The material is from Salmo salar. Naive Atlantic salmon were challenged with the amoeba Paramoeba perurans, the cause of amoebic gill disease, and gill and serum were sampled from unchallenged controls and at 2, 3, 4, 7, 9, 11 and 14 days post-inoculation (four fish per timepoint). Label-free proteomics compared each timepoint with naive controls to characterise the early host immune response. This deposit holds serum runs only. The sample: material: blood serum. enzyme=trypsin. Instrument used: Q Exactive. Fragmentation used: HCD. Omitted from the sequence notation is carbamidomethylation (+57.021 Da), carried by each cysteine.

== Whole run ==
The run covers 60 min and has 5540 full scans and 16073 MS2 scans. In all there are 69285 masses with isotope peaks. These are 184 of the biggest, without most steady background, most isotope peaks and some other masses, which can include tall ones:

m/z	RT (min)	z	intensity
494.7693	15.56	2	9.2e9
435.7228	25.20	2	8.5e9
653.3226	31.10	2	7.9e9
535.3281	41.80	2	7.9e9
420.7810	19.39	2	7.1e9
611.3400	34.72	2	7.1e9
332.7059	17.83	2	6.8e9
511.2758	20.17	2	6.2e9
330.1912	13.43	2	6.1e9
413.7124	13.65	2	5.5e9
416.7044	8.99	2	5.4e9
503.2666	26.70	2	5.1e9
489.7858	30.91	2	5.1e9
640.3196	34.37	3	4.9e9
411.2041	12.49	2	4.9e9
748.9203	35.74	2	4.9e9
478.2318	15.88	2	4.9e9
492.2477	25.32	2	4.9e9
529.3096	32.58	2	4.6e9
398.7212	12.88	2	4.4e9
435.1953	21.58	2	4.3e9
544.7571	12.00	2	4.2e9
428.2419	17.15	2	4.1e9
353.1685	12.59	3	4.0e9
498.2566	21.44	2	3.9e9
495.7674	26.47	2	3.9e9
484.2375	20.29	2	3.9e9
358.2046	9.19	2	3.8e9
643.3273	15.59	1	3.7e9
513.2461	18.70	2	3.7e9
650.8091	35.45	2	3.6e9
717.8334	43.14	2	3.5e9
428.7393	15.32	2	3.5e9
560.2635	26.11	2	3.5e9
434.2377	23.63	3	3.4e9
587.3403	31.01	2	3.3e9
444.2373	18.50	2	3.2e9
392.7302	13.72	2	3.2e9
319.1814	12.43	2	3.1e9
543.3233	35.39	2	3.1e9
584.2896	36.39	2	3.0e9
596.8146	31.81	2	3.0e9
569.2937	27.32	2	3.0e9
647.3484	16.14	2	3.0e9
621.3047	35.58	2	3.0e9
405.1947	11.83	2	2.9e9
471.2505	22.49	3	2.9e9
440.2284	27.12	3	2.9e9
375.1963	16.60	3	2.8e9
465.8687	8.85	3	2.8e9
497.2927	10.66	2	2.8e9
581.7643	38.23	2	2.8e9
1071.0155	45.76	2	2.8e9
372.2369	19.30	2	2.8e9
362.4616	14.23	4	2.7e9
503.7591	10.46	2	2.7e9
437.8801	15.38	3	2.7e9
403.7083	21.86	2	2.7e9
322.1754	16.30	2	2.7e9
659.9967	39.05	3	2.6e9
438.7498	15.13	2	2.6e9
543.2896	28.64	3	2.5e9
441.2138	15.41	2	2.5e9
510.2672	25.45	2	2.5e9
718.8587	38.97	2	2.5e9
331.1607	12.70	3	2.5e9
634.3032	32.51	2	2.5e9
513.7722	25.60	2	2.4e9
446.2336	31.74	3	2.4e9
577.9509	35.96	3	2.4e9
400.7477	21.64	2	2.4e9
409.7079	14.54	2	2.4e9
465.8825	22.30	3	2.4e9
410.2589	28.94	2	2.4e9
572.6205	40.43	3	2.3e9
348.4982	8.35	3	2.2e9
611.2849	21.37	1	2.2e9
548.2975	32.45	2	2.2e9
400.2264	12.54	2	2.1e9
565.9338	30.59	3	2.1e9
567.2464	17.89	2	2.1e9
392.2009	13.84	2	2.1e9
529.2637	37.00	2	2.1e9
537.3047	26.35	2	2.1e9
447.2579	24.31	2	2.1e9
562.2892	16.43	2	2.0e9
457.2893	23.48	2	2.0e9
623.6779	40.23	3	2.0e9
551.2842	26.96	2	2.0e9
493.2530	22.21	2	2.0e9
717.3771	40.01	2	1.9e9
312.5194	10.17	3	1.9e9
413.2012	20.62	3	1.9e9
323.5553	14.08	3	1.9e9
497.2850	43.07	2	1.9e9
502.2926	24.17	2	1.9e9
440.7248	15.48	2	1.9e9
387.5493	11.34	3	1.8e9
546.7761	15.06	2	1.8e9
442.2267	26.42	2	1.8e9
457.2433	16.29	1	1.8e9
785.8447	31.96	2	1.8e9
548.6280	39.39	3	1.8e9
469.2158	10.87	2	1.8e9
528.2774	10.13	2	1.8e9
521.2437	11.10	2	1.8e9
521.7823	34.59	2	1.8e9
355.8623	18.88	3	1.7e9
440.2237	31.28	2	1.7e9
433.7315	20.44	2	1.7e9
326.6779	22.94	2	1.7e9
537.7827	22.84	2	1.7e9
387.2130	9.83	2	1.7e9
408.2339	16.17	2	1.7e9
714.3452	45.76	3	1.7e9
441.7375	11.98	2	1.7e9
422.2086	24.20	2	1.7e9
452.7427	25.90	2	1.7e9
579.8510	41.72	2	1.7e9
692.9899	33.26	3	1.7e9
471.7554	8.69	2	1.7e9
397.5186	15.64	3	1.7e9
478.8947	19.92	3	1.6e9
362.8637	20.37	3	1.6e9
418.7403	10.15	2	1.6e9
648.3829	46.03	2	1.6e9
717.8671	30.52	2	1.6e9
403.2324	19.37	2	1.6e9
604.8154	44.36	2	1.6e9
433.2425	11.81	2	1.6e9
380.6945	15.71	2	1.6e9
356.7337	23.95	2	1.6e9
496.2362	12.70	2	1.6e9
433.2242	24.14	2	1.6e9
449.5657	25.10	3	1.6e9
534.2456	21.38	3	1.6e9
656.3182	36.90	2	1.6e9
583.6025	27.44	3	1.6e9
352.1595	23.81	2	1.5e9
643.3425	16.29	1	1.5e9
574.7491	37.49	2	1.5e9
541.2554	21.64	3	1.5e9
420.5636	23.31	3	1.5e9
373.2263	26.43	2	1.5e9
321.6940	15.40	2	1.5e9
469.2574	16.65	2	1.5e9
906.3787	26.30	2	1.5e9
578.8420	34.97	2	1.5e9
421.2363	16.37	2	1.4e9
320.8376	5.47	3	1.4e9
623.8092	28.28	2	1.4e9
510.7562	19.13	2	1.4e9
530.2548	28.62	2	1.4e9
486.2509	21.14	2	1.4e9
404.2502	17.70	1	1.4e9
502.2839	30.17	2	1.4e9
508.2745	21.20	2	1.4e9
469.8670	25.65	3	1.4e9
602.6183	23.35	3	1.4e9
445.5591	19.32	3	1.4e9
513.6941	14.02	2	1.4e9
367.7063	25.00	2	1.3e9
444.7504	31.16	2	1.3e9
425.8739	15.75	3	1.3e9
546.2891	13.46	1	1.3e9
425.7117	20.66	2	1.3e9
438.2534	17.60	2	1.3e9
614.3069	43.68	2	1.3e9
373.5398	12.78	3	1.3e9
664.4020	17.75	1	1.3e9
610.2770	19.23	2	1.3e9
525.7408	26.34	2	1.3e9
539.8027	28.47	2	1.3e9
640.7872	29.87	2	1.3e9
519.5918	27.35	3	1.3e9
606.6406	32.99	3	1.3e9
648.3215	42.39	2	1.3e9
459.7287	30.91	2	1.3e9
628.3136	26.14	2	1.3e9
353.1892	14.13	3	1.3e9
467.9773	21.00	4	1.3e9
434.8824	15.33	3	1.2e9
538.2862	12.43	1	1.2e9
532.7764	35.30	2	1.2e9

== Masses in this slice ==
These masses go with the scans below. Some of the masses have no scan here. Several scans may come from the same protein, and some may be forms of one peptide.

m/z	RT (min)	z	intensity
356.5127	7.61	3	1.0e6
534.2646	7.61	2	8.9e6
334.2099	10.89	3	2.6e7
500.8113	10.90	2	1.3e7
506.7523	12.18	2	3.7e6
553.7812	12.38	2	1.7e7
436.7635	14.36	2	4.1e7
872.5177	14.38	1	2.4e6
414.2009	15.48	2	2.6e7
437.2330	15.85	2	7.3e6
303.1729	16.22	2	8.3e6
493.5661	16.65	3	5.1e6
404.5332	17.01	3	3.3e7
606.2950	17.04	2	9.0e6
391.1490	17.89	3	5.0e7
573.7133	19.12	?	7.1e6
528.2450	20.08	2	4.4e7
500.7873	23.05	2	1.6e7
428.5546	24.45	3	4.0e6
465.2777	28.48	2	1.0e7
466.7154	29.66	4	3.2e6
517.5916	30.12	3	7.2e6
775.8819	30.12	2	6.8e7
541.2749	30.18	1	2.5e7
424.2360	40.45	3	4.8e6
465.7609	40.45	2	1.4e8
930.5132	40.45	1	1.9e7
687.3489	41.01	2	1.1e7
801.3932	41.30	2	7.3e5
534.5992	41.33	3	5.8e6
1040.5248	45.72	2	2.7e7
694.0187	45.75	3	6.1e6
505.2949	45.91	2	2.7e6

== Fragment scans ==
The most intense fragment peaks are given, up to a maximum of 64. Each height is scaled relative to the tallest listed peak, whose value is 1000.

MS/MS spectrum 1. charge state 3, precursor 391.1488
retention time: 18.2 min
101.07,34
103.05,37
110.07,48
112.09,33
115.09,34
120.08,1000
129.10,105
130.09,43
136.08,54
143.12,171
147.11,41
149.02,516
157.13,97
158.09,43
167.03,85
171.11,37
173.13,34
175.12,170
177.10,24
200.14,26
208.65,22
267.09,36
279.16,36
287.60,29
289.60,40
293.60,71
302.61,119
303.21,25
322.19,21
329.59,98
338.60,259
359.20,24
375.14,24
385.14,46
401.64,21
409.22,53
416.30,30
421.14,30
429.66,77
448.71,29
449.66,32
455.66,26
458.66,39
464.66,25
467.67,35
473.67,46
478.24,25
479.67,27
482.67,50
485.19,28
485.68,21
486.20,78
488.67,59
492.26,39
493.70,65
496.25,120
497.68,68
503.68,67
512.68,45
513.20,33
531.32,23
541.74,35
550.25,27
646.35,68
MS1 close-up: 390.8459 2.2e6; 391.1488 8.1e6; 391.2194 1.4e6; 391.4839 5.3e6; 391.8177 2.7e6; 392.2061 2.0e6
Ranked matches: no peptide assigned

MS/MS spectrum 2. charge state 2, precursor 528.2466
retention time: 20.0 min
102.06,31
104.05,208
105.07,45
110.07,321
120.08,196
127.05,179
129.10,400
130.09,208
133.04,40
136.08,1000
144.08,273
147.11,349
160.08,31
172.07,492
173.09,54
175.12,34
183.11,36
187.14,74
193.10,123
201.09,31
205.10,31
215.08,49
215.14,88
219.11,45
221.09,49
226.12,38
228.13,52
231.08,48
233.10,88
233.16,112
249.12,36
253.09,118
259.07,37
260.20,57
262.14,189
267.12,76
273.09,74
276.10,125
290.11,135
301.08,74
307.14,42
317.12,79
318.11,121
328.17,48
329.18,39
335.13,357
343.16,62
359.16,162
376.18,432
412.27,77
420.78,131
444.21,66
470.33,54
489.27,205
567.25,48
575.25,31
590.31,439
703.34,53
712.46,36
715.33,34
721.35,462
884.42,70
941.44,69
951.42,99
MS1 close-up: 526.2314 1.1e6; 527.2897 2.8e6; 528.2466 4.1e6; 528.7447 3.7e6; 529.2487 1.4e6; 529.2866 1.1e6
Ranked matches:
* NGYMTINDK - 0.99
From: Beta-2-glycoprotein 1 (APOH, C0H7U1)
Labelled peaks: 104.05 -> M immonium | 129.10 -> y1-H2O | 130.09 -> y1-NH3 | 136.08 -> Y immonium | 144.08 -> a2 | 147.11 -> y1 | 172.07 -> b2 | 187.14 -> int TI-CO | 193.10 -> int GY-CO | 205.10 -> int MT-CO | 215.08 -> int MT-H2O | 215.14 -> int TI | 221.09 -> int GY | 228.13 -> int IN | 233.10 -> int MT | 262.14 -> y2 | 307.14 -> a3 | 317.12 -> b3-H2O | 318.11 -> b3-NH3 | 329.18 -> int TIN | 335.13 -> b3 | 343.16 -> int IND | 359.16 -> y3-NH3 | 376.18 -> y3 | 444.21 -> int TIND | 489.27 -> y4 | 590.31 -> y5 | 703.34 -> y6-H2O | 721.35 -> y6 | 884.42 -> y7 | 941.44 -> y8

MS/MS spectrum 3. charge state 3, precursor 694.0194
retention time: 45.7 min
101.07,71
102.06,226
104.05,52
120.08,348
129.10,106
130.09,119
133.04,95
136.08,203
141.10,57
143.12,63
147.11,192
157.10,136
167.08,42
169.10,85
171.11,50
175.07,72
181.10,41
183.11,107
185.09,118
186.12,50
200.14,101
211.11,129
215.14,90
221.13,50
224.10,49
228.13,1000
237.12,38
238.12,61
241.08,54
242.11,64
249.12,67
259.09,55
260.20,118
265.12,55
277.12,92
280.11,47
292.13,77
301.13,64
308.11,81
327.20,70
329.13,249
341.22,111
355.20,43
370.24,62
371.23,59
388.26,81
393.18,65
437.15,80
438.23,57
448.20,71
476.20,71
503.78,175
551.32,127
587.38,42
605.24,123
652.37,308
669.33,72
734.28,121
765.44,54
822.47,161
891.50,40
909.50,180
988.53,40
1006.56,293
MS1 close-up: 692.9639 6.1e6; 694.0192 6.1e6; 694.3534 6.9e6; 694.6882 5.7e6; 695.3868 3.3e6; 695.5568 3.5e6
Ranked matches:
* LNIPACFEEPSGITYQLK - 0.99
From: Beta-2-glycoprotein 1 (APOH, C0H7U1)
Labelled peaks: 101.07 -> Q immonium | 102.06 -> E immonium | 120.08 -> F immonium | 129.10 -> y1-H2O | 130.09 -> y1-NH3 | 133.04 -> C(cam) immonium | 136.08 -> Y immonium | 141.10 -> int PA-CO | 143.12 -> int GI-CO | 147.11 -> y1 | 157.10 -> int PS-CO | 167.08 -> int PS-H2O | 169.10 -> int PA | 171.11 -> int GI | 185.09 -> int PS | 200.14 -> a2 | 211.11 -> b2-NH3 | 215.14 -> int IT | 224.10 -> int PSG-H2O | 228.13 -> b2 | 237.12 -> int TY-CO | 241.08 -> int EE-H2O | 242.11 -> int PSG | 249.12 -> int FE-CO | 259.09 -> int EE | 260.20 -> y2 | 265.12 -> int TY | 277.12 -> int FE | 280.11 -> int CF-CO | 292.13 -> int YQ | 308.11 -> int CF | 329.13 -> int PAC | 341.22 -> b3 | 355.20 -> int PSGI | 370.24 -> y3-H2O | 371.23 -> y3-NH3 | 388.26 -> y3 | 393.18 -> int TYQ | 437.15 -> int CFE | 476.20 -> int PACF | 503.78 -> y9++ | 551.32 -> y4 | 605.24 -> int PACFE | 652.37 -> y5 | 669.33 -> b6 | 734.28 -> int PACFEE | 765.44 -> y6 | 822.47 -> y7 | 891.50 -> y8-H2O | 909.50 -> y8 | 1006.56 -> y9

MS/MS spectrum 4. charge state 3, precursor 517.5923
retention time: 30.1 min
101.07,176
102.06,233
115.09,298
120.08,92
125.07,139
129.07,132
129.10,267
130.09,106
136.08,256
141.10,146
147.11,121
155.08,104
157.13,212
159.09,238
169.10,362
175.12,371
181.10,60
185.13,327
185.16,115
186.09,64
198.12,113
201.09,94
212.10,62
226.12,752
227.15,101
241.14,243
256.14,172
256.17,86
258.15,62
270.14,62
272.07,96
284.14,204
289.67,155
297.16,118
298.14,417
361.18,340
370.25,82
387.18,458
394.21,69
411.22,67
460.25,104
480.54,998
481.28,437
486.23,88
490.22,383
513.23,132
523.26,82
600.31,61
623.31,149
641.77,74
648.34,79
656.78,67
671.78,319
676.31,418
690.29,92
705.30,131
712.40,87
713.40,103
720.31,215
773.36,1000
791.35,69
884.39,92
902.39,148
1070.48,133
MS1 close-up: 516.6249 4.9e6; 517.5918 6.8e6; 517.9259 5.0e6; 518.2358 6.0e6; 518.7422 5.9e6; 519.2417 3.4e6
Ranked matches:
* LAAPQPAEPWEGER - 0.99
From: Carboxylic ester hydrolase (ces3, A0A1S3KM69)
Labelled peaks: 101.07 -> Q immonium | 102.06 -> E immonium | 157.13 -> a2 | 159.09 -> W immonium | 175.12 -> y1 | 181.10 -> y3++ | 185.13 -> b2 | 256.17 -> b3 | 297.16 -> int APQ | 298.14 -> int PAE | 361.18 -> y3 | 387.18 -> y6++ | 394.21 -> int APQP | 481.28 -> b5 | 490.22 -> y4 | 676.31 -> y5 | 773.36 -> y6 | 884.39 -> y7-H2O | 902.39 -> y7
Likely interfering peptide: KQNDLLLVYGQQK, charge 3, m/z 516.29; its peaks: 147.11 -> y1 | 460.25 -> y4 | 486.23 -> b4 | 623.31 -> y5 | 712.40 -> b6

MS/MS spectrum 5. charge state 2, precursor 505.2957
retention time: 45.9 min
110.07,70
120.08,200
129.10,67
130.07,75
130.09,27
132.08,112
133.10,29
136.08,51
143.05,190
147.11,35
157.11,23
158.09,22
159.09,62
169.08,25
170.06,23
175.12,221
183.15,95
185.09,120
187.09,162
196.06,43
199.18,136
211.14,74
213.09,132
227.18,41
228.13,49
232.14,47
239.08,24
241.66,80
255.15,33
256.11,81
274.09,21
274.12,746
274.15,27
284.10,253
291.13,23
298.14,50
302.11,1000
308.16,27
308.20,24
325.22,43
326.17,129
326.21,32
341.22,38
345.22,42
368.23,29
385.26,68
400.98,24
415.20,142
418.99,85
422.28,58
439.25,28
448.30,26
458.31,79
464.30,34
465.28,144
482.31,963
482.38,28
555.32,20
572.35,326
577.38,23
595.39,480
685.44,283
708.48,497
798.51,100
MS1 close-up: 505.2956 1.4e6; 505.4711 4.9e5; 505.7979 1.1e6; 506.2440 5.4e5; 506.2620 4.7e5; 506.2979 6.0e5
Ranked matches:
* DWIIPPIR - 0.99
From: Cadherin-15 (LOC106587258, A0A1S3PTJ3)
Labelled peaks: 157.11 -> y1-H2O | 158.09 -> y1-NH3 | 159.09 -> W immonium | 175.12 -> y1 | 183.15 -> int IP-CO | 199.18 -> int II-CO | 211.14 -> int IP | 227.18 -> int II | 241.66 -> y4++ | 274.12 -> a2 | 284.10 -> b2-H2O | 302.11 -> b2 | 308.20 -> int IPP | 368.23 -> y3-NH3 | 385.26 -> y3 | 415.20 -> b3 | 464.30 -> y4-H2O | 465.28 -> y4-NH3 | 482.31 -> y4 | 595.39 -> y5 | 708.48 -> y6

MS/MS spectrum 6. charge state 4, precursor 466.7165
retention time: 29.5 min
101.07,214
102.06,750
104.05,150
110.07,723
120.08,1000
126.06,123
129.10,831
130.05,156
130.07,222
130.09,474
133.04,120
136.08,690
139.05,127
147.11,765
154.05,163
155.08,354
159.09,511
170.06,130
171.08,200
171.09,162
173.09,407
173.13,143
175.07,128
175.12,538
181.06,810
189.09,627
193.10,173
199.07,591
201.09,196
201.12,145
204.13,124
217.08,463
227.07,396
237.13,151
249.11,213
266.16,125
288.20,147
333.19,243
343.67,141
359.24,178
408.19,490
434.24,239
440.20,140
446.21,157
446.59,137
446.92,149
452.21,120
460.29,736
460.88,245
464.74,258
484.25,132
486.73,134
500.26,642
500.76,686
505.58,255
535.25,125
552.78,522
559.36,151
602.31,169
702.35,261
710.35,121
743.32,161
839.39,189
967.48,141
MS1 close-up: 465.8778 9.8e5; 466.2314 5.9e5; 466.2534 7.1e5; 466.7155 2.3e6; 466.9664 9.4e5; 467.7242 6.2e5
Ranked matches: none found

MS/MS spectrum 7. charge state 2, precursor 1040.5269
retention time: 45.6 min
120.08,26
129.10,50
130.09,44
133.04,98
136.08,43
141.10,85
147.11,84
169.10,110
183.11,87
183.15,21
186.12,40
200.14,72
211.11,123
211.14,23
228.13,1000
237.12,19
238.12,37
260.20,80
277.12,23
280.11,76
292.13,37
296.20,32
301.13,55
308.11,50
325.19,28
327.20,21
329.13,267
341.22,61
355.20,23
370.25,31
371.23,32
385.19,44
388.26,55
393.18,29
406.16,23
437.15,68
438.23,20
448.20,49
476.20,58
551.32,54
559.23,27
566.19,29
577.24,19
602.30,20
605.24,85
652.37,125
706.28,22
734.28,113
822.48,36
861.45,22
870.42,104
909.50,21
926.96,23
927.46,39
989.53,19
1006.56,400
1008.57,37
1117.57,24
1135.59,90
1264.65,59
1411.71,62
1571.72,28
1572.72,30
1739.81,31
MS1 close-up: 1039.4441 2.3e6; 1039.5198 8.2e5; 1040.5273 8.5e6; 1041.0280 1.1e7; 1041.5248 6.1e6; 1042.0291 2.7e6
The same neutral mass as scan 3, at another charge and at about the same time. Shared peaks include that scan's y1, y2, y3, y4, y5, y7, y8 and y9.
Ranked matches:
* LNIPACFEEPSGITYQLK - 0.99
From: Beta-2-glycoprotein 1 (APOH, C0H7U1)
Labelled peaks: 120.08 -> F immonium | 129.10 -> y1-H2O | 130.09 -> y1-NH3 | 133.04 -> C(cam) immonium | 136.08 -> Y immonium | 141.10 -> int PA-CO | 147.11 -> y1 | 169.10 -> int PA | 183.15 -> int IP-CO | 200.14 -> a2 | 211.11 -> b2-NH3 | 211.14 -> int IP | 228.13 -> b2 | 260.20 -> y2 | 277.12 -> int FE | 280.11 -> int CF-CO | 292.13 -> int YQ | 308.11 -> int CF | 325.19 -> int NIP | 329.13 -> int PAC | 341.22 -> b3 | 355.20 -> int PSGI | 370.25 -> y3-H2O | 371.23 -> y3-NH3 | 388.26 -> y3 | 393.18 -> int TYQ | 406.16 -> int FEE | 437.15 -> int CFE | 476.20 -> int PACF | 551.32 -> y4 | 566.19 -> int CFEE | 605.24 -> int PACFE | 652.37 -> y5 | 734.28 -> int PACFEE | 822.48 -> y7 | 870.42 -> y15++ | 909.50 -> y8 | 926.96 -> y16++ | 927.46 -> b8-H2O | 989.53 -> y9-NH3 | 1006.56 -> y9 | 1117.57 -> y10-H2O | 1135.59 -> y10 | 1264.65 -> y11 | 1411.71 -> y12 | 1571.72 -> y13 | 1572.72 -> y13 isotope | 1739.81 -> y15

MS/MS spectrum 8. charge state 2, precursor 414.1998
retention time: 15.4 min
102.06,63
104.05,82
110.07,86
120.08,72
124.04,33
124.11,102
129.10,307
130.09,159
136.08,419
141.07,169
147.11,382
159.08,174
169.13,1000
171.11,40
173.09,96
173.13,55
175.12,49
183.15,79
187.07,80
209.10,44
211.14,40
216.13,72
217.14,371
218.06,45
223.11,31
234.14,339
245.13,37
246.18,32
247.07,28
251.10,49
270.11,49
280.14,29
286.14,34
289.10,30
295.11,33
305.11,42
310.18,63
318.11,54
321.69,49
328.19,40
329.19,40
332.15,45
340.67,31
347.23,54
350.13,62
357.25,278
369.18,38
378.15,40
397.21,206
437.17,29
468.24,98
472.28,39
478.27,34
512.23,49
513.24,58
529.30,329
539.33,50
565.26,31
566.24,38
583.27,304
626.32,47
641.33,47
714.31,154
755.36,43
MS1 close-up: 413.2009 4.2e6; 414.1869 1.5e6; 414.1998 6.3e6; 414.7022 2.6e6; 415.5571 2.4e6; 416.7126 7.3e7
Ranked matches:
* GEYMTVK - 0.85
* other - 0.15
From: Carboxylic ester hydrolase (ces3, A0A1S3KM69)
Labelled peaks: 102.06 -> E immonium | 104.05 -> M immonium | 129.10 -> y1-H2O | 130.09 -> y1-NH3 | 136.08 -> Y immonium | 147.11 -> y1 | 159.08 -> a2 | 187.07 -> b2 | 246.18 -> y2 | 347.23 -> y3 | 350.13 -> b3 | 478.27 -> y4 | 641.33 -> y5

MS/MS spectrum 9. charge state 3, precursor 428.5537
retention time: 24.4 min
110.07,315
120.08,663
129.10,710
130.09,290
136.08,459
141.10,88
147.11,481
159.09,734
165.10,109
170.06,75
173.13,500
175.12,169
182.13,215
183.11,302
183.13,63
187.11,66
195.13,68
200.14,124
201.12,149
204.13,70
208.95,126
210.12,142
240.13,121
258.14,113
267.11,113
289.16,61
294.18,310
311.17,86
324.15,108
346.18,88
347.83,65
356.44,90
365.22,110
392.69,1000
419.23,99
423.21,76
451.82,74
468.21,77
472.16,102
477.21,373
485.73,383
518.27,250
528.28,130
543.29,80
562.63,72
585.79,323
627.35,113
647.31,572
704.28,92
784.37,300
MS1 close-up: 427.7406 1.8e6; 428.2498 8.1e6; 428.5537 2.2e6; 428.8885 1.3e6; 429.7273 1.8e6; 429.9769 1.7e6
Ranked matches:
* ISLWHEQTNR - 0.99
From: Olfactomedin-like protein 3A (olfml3b, A0A1S3LAK8)
Labelled peaks: 110.07 -> H immonium | 159.09 -> W immonium | 173.13 -> a2 | 175.12 -> y1 | 183.11 -> b2-H2O | 201.12 -> b2 | 267.11 -> int HE | 289.16 -> y2 | 324.15 -> int WH | 392.69 -> y6++ | 477.21 -> y7-NH3++ | 485.73 -> y7++ | 518.27 -> y4 | 585.79 -> y9++ | 647.31 -> y5 | 784.37 -> y6

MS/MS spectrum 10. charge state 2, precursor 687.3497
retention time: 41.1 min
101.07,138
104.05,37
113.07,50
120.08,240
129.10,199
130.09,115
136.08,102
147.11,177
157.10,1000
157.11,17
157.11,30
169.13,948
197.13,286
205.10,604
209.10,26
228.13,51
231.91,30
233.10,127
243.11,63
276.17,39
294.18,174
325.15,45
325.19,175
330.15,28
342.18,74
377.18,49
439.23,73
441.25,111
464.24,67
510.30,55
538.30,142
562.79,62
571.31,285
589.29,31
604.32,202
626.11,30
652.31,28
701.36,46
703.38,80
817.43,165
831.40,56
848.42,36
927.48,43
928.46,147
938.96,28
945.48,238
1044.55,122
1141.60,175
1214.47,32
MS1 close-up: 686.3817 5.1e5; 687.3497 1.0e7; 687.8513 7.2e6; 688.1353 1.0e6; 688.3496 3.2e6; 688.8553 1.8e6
Ranked matches:
* TMPVQNVYFFK - 0.99
From: Vitronectin b isoform X1 (vtnb, A0ABM3EP01)
Labelled peaks: 101.07 -> Q immonium | 104.05 -> M immonium | 120.08 -> F immonium | 129.10 -> y1-H2O | 130.09 -> y1-NH3 | 136.08 -> Y immonium | 147.11 -> y1 | 169.13 -> int PV-CO | 197.13 -> int PV | 205.10 -> a2 | 228.13 -> int VQ | 233.10 -> b2 | 243.11 -> int QN | 276.17 -> y2-H2O | 294.18 -> y2 | 325.19 -> int PVQ | 330.15 -> b3 | 342.18 -> int VQN | 377.18 -> int NVY | 439.23 -> int PVQN | 441.25 -> y3 | 538.30 -> int PVQNV | 562.79 -> y9-NH3++ | 571.31 -> y9++ | 604.32 -> y4 | 701.36 -> int PVQNVY | 703.38 -> y5 | 817.43 -> y6 | 928.46 -> y7-NH3 | 945.48 -> y7 | 1044.55 -> y8 | 1141.60 -> y9

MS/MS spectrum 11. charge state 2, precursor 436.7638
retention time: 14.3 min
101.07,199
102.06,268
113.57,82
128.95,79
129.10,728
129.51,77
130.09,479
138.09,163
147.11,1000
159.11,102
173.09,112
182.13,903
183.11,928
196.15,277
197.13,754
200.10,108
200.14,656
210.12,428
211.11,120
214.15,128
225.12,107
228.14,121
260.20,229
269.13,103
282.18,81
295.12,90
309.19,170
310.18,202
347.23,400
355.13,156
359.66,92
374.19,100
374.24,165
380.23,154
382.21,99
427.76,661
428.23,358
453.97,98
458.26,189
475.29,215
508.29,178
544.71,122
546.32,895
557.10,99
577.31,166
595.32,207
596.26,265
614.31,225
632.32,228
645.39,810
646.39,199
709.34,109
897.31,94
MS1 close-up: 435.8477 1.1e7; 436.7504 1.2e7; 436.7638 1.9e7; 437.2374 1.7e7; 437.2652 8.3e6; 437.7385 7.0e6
Ranked matches:
* QVVAQSLK - 0.99
From: Carboxylic ester hydrolase (ces3, A0A1S3KM69)
Labelled peaks: 101.07 -> a1 | 129.10 -> y1-H2O | 130.09 -> y1-NH3 | 147.11 -> y1 | 200.10 -> int AQ | 200.14 -> a2 | 210.12 -> b2-H2O | 211.11 -> b2-NH3 | 228.14 -> b2 | 260.20 -> y2 | 309.19 -> b3-H2O | 310.18 -> b3-NH3 | 347.23 -> y3 | 380.23 -> b4-H2O | 427.76 -> parent-H2O++ | 458.26 -> y4-NH3 | 475.29 -> y4 | 508.29 -> b5-H2O | 546.32 -> y5 | 595.32 -> b6-H2O | 645.39 -> y6

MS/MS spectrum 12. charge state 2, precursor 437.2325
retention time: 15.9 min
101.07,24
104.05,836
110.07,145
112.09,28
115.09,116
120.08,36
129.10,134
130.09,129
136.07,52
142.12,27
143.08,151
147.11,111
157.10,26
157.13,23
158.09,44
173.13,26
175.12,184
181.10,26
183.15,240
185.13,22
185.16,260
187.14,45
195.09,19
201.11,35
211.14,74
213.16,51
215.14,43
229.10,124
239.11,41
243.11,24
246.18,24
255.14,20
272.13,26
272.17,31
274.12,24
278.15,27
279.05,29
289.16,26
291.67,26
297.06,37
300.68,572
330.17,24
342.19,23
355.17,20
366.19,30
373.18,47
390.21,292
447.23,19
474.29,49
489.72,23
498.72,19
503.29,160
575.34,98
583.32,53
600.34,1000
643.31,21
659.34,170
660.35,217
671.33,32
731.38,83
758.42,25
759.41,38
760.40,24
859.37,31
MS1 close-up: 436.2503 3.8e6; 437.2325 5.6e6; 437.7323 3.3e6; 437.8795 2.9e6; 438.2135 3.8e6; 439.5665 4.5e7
Ranked matches:
* AAMPITNR - 0.99
From: protein-glutamine gamma-glutamyltransferase (F13A, C0H9Z9)
Labelled peaks: 104.05 -> M immonium | 112.09 -> R-NH3 immonium | 115.09 -> a2 | 143.08 -> b2 | 158.09 -> y1-NH3 | 175.12 -> y1 | 183.15 -> int PI-CO | 187.14 -> int IT-CO | 201.11 -> int MP-CO | 211.14 -> int PI | 215.14 -> int IT | 229.10 -> int MP | 272.13 -> y2-NH3 | 274.12 -> b3 | 289.16 -> y2 | 291.67 -> y5-H2O++ | 300.68 -> y5++ | 366.19 -> y6++ | 373.18 -> y3-NH3 | 390.21 -> y3 | 503.29 -> y4 | 583.32 -> y5-NH3 | 600.34 -> y5 | 731.38 -> y6

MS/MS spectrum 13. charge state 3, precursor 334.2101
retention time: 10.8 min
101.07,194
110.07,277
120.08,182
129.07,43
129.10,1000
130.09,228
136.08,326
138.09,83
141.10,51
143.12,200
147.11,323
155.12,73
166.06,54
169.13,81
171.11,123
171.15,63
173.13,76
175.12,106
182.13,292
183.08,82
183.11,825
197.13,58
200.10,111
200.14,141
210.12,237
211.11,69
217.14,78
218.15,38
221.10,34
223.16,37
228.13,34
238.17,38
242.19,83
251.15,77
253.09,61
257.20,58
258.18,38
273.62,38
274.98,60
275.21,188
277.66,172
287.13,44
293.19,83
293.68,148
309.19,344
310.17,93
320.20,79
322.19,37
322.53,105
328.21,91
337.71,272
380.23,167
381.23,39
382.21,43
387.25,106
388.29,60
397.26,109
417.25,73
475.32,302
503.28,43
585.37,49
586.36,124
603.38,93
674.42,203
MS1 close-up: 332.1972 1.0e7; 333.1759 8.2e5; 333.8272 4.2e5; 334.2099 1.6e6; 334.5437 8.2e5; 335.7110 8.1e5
Against scan 11, the neutral mass is about 128.10 Da heavier. The peaks in common include scan 11's b2 and y1. Shifted by that mass: scan 11's y2 to 388.29 (y3 here), y3 to 475.32 (y4 here), y4 to 603.38 (y5 here), y5 to 674.42 (y6 here).
Ranked matches:
* QVVAQSLKK - 0.99
From: Carboxylic ester hydrolase (ces3, A0A1S3KM69)
Labelled peaks: 101.07 -> a1 | 129.10 -> y1-H2O | 130.09 -> y1-NH3 | 143.12 -> int VA-CO | 147.11 -> y1 | 171.11 -> int VA | 200.10 -> int AQ | 200.14 -> a2 | 210.12 -> b2-H2O | 211.11 -> b2-NH3 | 228.13 -> b2 | 238.17 -> y4++ | 242.19 -> int LK | 257.20 -> y2-H2O | 258.18 -> y2-NH3 | 275.21 -> y2 | 287.13 -> int AQS | 293.19 -> y5-H2O++ | 293.68 -> y5-NH3++ | 309.19 -> b3-H2O | 328.21 -> parent-H2O+++ | 337.71 -> y6++ | 380.23 -> b4-H2O | 387.25 -> y7++ | 388.29 -> y3 | 475.32 -> y4 | 585.37 -> y5-H2O | 586.36 -> y5-NH3 | 603.38 -> y5 | 674.42 -> y6

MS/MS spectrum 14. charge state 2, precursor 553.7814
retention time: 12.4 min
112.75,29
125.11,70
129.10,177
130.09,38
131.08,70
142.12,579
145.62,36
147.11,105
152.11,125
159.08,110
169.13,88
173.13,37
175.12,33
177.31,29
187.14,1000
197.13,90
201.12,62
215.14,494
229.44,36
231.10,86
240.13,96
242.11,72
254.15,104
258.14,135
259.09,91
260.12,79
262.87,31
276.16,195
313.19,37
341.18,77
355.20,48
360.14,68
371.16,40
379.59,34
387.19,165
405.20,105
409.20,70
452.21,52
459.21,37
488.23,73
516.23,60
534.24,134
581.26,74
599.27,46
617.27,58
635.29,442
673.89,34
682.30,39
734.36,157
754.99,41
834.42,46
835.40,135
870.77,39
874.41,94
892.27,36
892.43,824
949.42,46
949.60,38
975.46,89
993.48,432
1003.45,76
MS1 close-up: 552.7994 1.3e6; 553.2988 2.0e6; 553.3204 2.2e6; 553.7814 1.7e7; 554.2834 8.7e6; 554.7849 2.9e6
Ranked matches:
* ITGTVTEEEK - 0.99
From: Carboxylic ester hydrolase (ces3, A0A1S3KM69)
Labelled peaks: 129.10 -> y1-H2O | 130.09 -> y1-NH3 | 131.08 -> int TG-CO | 147.11 -> y1 | 159.08 -> int TG | 173.13 -> int TV-CO | 187.14 -> a2 | 197.13 -> b2-H2O | 201.12 -> int TV | 215.14 -> b2 | 231.10 -> int TE | 242.11 -> int TGT-H2O | 254.15 -> b3-H2O | 258.14 -> y2-H2O | 259.09 -> int EE | 260.12 -> int TGT | 276.16 -> y2 | 355.20 -> b4-H2O | 360.14 -> int TEE | 387.19 -> y3-H2O | 405.20 -> y3 | 409.20 -> y7-H2O++ | 459.21 -> int VTEE | 488.23 -> y9-H2O++ | 516.23 -> y4-H2O | 534.24 -> y4 | 617.27 -> y5-H2O | 635.29 -> y5 | 734.36 -> y6 | 835.40 -> y7 | 874.41 -> y8-H2O | 892.43 -> y8 | 975.46 -> y9-H2O | 993.48 -> y9

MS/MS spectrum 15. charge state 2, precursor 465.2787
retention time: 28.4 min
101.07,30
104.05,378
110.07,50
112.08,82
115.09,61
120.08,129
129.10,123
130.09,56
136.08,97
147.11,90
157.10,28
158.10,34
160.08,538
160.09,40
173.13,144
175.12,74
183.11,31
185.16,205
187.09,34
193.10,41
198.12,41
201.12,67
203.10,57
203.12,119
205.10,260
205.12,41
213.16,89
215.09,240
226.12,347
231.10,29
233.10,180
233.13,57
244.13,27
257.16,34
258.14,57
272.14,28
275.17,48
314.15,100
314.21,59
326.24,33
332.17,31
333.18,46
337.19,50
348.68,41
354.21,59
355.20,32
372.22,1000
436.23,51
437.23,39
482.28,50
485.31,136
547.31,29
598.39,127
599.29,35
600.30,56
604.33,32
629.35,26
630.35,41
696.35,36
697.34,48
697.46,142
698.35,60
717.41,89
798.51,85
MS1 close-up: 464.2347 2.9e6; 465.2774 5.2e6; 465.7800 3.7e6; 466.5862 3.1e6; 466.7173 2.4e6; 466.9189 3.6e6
Ranked matches:
* MTVLLPQK - 0.99
From: Carboxylic ester hydrolase (ces3, A0A1S3KM69)
Labelled peaks: 101.07 -> Q immonium | 104.05 -> M immonium | 129.10 -> y1-H2O | 130.09 -> y1-NH3 | 147.11 -> y1 | 173.13 -> int TV-CO | 183.11 -> int TV-H2O | 185.16 -> int VL-CO | 198.12 -> int PQ-CO | 201.12 -> int TV | 205.10 -> a2 | 213.16 -> int VL | 215.09 -> b2-H2O | 226.12 -> int PQ | 233.10 -> b2 | 257.16 -> y2-H2O | 258.14 -> y2-NH3 | 275.17 -> y2 | 314.15 -> b3-H2O | 314.21 -> int TVL | 326.24 -> int VLL | 332.17 -> b3 | 354.21 -> y3-H2O | 355.20 -> y3-NH3 | 372.22 -> y3 | 485.31 -> y4 | 598.39 -> y5 | 697.46 -> y6 | 798.51 -> y7

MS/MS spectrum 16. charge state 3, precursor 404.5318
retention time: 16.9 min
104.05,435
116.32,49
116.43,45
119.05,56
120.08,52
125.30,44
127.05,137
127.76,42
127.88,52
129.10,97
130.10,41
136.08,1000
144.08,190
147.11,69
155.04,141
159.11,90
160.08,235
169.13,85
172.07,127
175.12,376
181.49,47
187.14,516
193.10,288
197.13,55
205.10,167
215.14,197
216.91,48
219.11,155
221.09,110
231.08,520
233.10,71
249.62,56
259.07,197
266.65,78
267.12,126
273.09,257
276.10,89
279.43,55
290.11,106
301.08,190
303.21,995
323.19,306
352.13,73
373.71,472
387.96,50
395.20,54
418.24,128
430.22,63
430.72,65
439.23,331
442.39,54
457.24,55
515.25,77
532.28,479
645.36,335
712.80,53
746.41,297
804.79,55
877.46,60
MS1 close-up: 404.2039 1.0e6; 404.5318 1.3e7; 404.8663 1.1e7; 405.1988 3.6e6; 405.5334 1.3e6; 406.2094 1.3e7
Against scan 2, the neutral mass is about 156.09 Da heavier. Recurring here: that scan's b2. Shifted by that mass: scan 2's y1 to 303.21 (y2 here), y2 to 418.24 (y3 here), y3 to 532.28 (y4 here), y4 to 645.36 (y5 here), y5 to 746.41 (y6 here).
Ranked matches:
* NGYMTINDKR - 0.99
From: Beta-2-glycoprotein 1 (APOH, C0H7U1)
Labelled peaks: 104.05 -> M immonium | 136.08 -> Y immonium | 144.08 -> a2 | 155.04 -> b2-NH3 | 172.07 -> b2 | 175.12 -> y1 | 187.14 -> int TI-CO | 193.10 -> int GY-CO | 197.13 -> int TI-H2O | 205.10 -> int MT-CO | 215.14 -> int TI | 221.09 -> int GY | 233.10 -> int MT | 266.65 -> y4++ | 303.21 -> y2 | 323.19 -> y5++ | 352.13 -> int GYM | 373.71 -> y6++ | 418.24 -> y3 | 430.22 -> y7-H2O++ | 430.72 -> y7-NH3++ | 439.23 -> y7++ | 515.25 -> y4-NH3 | 532.28 -> y4 | 645.36 -> y5 | 746.41 -> y6 | 877.46 -> y7

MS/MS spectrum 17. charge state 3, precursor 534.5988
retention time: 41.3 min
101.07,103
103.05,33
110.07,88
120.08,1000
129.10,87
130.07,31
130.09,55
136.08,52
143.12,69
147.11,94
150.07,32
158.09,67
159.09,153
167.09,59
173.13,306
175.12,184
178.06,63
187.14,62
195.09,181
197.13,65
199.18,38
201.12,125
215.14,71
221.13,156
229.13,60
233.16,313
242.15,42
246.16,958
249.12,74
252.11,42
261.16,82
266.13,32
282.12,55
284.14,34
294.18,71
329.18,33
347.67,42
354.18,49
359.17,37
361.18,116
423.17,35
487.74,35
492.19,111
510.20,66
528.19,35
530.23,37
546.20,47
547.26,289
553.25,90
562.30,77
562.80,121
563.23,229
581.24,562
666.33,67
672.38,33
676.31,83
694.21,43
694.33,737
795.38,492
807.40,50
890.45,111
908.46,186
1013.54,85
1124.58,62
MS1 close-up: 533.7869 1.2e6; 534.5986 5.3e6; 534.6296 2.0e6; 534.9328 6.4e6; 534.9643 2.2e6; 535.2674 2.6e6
Ranked matches:
* GHGGGGSAILTFWDAR - 0.99
From: Alpha-amylase (LOC100136478, A0ABM3EGJ1)
Labelled peaks: 110.07 -> H immonium | 120.08 -> F immonium | 158.09 -> y1-NH3 | 159.09 -> W immonium | 167.09 -> a2 | 175.12 -> y1 | 187.14 -> int LT-CO | 195.09 -> b2 | 197.13 -> int LT-H2O | 215.14 -> int LT | 221.13 -> int TF-CO | 229.13 -> y2-NH3 | 246.16 -> y2 | 249.12 -> int TF | 252.11 -> b3 | 282.12 -> b8-H2O++ | 329.18 -> int GSAI | 347.67 -> b9++ | 361.18 -> y3 | 423.17 -> b6 | 492.19 -> b7-H2O | 510.20 -> b7 | 530.23 -> y4-NH3 | 547.26 -> y4 | 553.25 -> a8 | 563.23 -> b8-H2O | 581.24 -> b8 | 666.33 -> a9 | 676.31 -> b9-H2O | 694.33 -> b9 | 795.38 -> y6 | 807.40 -> b10 | 890.45 -> b11-H2O | 908.46 -> b11

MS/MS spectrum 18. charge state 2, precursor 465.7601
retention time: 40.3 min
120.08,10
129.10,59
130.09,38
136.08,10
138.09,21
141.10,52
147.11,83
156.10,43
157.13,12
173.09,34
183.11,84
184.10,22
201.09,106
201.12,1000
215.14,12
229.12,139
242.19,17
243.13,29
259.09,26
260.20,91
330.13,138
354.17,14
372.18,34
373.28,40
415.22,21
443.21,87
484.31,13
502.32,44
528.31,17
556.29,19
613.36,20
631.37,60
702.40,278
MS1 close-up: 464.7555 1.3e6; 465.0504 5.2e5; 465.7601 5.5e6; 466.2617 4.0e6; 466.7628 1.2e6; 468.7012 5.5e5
Ranked matches:
* DLAEELLK - 0.99
From: Carboxylic ester hydrolase (ces3, A0A1S3KM69)
Labelled peaks: 129.10 -> y1-H2O | 130.09 -> y1-NH3 | 147.11 -> y1 | 173.09 -> int AE-CO | 201.09 -> int AE | 201.12 -> a2 | 215.14 -> int EL-CO | 229.12 -> b2 | 242.19 -> y2-H2O | 243.13 -> int EL | 259.09 -> int EE | 260.20 -> y2 | 330.13 -> int AEE | 354.17 -> int EEL-H2O | 372.18 -> int EEL | 373.28 -> y3 | 443.21 -> int LAEE | 484.31 -> y4-H2O | 502.32 -> y4 | 613.36 -> y5-H2O | 631.37 -> y5 | 702.40 -> y6

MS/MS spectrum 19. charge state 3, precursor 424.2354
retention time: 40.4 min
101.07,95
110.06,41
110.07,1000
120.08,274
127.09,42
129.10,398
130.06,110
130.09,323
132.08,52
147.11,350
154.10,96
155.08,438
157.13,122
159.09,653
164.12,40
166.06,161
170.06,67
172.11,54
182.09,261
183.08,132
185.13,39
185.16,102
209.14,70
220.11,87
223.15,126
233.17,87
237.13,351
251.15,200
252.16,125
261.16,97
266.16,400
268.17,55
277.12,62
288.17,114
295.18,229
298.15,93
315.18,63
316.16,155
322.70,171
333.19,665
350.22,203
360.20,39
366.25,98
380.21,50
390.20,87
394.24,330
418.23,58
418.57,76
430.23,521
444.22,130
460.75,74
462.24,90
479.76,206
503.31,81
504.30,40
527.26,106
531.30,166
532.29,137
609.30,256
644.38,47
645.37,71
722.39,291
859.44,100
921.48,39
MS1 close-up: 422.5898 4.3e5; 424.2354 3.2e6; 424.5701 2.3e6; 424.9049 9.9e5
Ranked matches:
* QAIVHLFEWK - 0.99
From: Alpha-amylase (LOC100136478, A0ABM3EGJ1)
Labelled peaks: 101.07 -> a1 | 110.07 -> H immonium | 120.08 -> F immonium | 129.10 -> y1-H2O | 130.09 -> y1-NH3 | 147.11 -> y1 | 157.13 -> int AI-CO | 159.09 -> W immonium | 172.11 -> a2 | 182.09 -> b2-H2O | 183.08 -> b2-NH3 | 185.13 -> int AI | 209.14 -> int VH-CO | 223.15 -> int HL-CO | 233.17 -> int LF-CO | 237.13 -> int VH | 251.15 -> int HL | 261.16 -> int LF | 266.16 -> b5-H2O++ | 277.12 -> int FE | 295.18 -> b3-H2O | 315.18 -> y2-H2O | 316.16 -> y2-NH3 | 322.70 -> b6-H2O++ | 333.19 -> y2 | 350.22 -> int IVH | 390.20 -> int LFE | 394.24 -> b4-H2O | 418.23 -> parent-H2O+++ | 418.57 -> parent-H2O+++ isotope | 430.23 -> y6++ | 444.22 -> y3-H2O | 460.75 -> b8-H2O++ | 462.24 -> y3 | 479.76 -> y7++ | 527.26 -> int HLFE | 531.30 -> b5-H2O | 532.29 -> b5-NH3 | 609.30 -> y4 | 644.38 -> b6-H2O | 645.37 -> b6-NH3 | 722.39 -> y5 | 859.44 -> y6 | 921.48 -> b8-NH3

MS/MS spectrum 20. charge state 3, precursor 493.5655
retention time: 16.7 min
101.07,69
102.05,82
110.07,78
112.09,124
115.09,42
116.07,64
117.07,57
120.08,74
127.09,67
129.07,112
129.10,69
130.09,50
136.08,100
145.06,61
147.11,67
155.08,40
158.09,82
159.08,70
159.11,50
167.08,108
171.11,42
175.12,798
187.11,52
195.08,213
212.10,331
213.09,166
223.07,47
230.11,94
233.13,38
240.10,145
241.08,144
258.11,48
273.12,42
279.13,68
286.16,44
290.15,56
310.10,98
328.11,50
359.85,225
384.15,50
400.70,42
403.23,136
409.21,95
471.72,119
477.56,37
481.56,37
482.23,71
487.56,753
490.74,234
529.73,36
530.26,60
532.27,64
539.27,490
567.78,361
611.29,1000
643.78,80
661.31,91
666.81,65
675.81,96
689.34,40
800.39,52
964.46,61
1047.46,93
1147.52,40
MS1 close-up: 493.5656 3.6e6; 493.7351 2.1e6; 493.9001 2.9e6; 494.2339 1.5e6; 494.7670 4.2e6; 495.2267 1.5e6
Ranked matches:
* QESGPYREEIDR - 0.99
From: Vitronectin b isoform X1 (vtnb, A0ABM3EP01)
Labelled peaks: 101.07 -> a1 | 102.05 -> E immonium | 112.09 -> R-NH3 immonium | 117.07 -> int SG-CO | 127.09 -> int GP-CO | 136.08 -> Y immonium | 145.06 -> int SG | 155.08 -> int GP | 158.09 -> y1-NH3 | 175.12 -> y1 | 230.11 -> a2 | 240.10 -> b2-H2O | 241.08 -> b2-NH3 | 258.11 -> b2 | 273.12 -> y2-NH3 | 290.15 -> y2 | 328.11 -> b3-NH3 | 384.15 -> b4-H2O | 400.70 -> y6-NH3++ | 403.23 -> y3 | 409.21 -> y6++ | 482.23 -> y7-NH3++ | 487.56 -> parent-H2O+++ | 490.74 -> y7++ | 529.73 -> b9-H2O++ | 530.26 -> y8-H2O++ | 532.27 -> y4 | 539.27 -> y8++ | 567.78 -> y9++ | 611.29 -> y10++ | 643.78 -> b11-H2O++ | 661.31 -> y5 | 666.81 -> y11-H2O++ | 675.81 -> y11++ | 800.39 -> y6-NH3

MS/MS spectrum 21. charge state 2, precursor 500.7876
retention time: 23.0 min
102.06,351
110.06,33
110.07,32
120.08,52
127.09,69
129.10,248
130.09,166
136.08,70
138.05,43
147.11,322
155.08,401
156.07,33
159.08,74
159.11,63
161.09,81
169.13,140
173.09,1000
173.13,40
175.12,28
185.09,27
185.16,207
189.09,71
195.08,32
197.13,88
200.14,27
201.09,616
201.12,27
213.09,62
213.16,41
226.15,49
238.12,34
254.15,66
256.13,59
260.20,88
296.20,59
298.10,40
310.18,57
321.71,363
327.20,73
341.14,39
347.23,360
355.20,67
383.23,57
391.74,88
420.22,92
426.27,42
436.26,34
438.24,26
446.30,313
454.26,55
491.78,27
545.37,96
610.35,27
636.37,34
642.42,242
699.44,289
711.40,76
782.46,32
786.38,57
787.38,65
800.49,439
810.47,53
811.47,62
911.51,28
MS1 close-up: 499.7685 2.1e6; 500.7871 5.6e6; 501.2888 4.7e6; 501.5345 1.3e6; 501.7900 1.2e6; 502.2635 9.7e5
Ranked matches:
* AETGPVVSLK - 0.99
From: Carboxylic ester hydrolase (ces3, A0A1S3KM69)
Labelled peaks: 102.06 -> E immonium | 127.09 -> int GP-CO | 129.10 -> y1-H2O | 130.09 -> y1-NH3 | 147.11 -> y1 | 155.08 -> int GP | 159.08 -> int TG | 169.13 -> int PV-CO | 173.09 -> a2 | 173.13 -> int SL-CO | 197.13 -> int PV | 201.09 -> b2 | 201.12 -> int SL | 238.12 -> int TGP-H2O | 254.15 -> int GPV | 256.13 -> int TGP | 260.20 -> y2 | 296.20 -> int PVV | 321.71 -> y6++ | 341.14 -> b4-H2O | 347.23 -> y3 | 355.20 -> int TGPV | 383.23 -> int PVVS | 391.74 -> y8-H2O++ | 446.30 -> y4 | 491.78 -> parent-H2O++ | 545.37 -> y5 | 642.42 -> y6 | 699.44 -> y7 | 800.49 -> y8

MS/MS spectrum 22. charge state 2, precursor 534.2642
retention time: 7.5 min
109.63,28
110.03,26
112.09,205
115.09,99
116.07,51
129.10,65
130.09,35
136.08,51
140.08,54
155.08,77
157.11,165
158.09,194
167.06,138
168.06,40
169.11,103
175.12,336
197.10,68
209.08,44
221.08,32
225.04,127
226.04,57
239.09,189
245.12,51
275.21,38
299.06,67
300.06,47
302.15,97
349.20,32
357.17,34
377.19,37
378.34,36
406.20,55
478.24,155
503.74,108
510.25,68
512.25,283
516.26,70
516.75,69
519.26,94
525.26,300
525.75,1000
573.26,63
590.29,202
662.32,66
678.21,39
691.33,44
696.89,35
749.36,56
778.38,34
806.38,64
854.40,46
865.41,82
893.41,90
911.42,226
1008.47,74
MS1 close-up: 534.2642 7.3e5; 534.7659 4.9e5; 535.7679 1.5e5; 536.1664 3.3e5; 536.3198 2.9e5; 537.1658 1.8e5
Ranked matches:
* RGYTPSSGSR - 0.99
From: Beta-2-glycoprotein 1 (APOH, C0H7U1)
Labelled peaks: 112.09 -> R-NH3 immonium | 136.08 -> Y immonium | 157.11 -> y1-H2O | 158.09 -> y1-NH3 | 175.12 -> y1 | 197.10 -> b2-NH3 | 245.12 -> y2-NH3 | 302.15 -> y3-NH3 | 349.20 -> a3 | 377.19 -> b3 | 406.20 -> y4 | 478.24 -> b4 | 525.26 -> parent-H2O++ | 525.75 -> parent-NH3++ | 573.26 -> y6-NH3 | 590.29 -> y6 | 662.32 -> b6 | 691.33 -> y7 | 749.36 -> b7 | 778.38 -> a8 | 806.38 -> b8 | 854.40 -> y8 | 893.41 -> b9 | 911.42 -> y9

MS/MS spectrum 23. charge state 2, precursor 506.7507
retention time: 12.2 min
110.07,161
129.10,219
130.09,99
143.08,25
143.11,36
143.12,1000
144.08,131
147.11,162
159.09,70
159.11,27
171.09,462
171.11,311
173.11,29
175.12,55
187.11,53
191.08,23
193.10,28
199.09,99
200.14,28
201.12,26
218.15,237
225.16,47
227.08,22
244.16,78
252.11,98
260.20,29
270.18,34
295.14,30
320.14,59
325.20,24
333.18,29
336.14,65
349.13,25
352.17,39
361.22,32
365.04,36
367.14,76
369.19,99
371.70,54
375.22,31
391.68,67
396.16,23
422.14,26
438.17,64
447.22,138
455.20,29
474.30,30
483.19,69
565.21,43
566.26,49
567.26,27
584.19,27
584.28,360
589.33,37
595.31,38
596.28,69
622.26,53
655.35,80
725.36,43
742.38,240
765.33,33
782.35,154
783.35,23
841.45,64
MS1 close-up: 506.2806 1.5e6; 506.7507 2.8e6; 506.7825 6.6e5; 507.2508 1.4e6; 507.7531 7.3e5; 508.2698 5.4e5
Ranked matches: no reliable match

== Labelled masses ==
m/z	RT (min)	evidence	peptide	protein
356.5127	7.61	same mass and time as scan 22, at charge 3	RGYTPSSGSR	APOH
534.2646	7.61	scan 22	RGYTPSSGSR	APOH
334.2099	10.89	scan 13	QVVAQSLKK	ces3
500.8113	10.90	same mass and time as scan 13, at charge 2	QVVAQSLKK	ces3
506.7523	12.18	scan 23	unknown	-
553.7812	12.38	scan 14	ITGTVTEEEK	ces3
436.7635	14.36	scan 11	QVVAQSLK	ces3
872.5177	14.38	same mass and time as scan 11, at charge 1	QVVAQSLK	ces3
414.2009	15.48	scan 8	GEYMTVK	ces3
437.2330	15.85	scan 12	AAMPITNR	F13A
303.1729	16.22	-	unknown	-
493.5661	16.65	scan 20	QESGPYREEIDR	vtnb
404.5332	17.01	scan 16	NGYMTINDKR	APOH
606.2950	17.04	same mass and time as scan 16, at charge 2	NGYMTINDKR	APOH
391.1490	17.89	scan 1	unknown	-
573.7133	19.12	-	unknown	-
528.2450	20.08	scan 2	NGYMTINDK	APOH
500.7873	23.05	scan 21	AETGPVVSLK	ces3
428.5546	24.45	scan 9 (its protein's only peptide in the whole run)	ISLWHEQTNR	olfml3b (rests on one peptide)
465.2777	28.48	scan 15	MTVLLPQK	ces3
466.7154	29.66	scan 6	unknown	-
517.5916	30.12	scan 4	LAAPQPAEPWEGER	ces3
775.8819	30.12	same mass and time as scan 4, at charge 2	LAAPQPAEPWEGER	ces3
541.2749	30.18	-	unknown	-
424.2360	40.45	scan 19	QAIVHLFEWK	Alpha-amylase (A0ABM3EGJ1)
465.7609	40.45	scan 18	DLAEELLK	ces3
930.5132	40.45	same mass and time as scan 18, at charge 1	DLAEELLK	ces3
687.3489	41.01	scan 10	TMPVQNVYFFK	vtnb
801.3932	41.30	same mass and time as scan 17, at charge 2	GHGGGGSAILTFWDAR	Alpha-amylase (A0ABM3EGJ1)
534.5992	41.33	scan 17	GHGGGGSAILTFWDAR	Alpha-amylase (A0ABM3EGJ1)
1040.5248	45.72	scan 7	LNIPACFEEPSGITYQLK	APOH
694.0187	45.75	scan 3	LNIPACFEEPSGITYQLK	APOH
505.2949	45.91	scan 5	DWIIPPIR	Cadherin-15 (A0A1S3PTJ3)

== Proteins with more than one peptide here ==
- Scans 2, 3, 7, 16 and 22: 4 peptides of Beta-2-glycoprotein 1 (APOH, C0H7U1). These scans cover residues 55-64, 215-224 and 322-339 of its 350 residues.
- Scans 4, 8, 11, 13, 14, 15, 18 and 21: 8 peptides of Carboxylic ester hydrolase (ces3, A0A1S3KM69). These scans cover residues 37-46, 52-58, 82-95, 330-337, 484-493, 536-544 and 550-557 of its 569 residues.
- Scans 10 and 20: 2 peptides of Vitronectin b isoform X1 (vtnb, A0ABM3EP01). These scans cover residues 405-415 and 449-460 of its 469 residues.
- Scans 17 and 19: 2 peptides of Alpha-amylase (LOC100136478, A0ABM3EGJ1). These scans cover residues 27-36 and 320-335 of its 506 residues.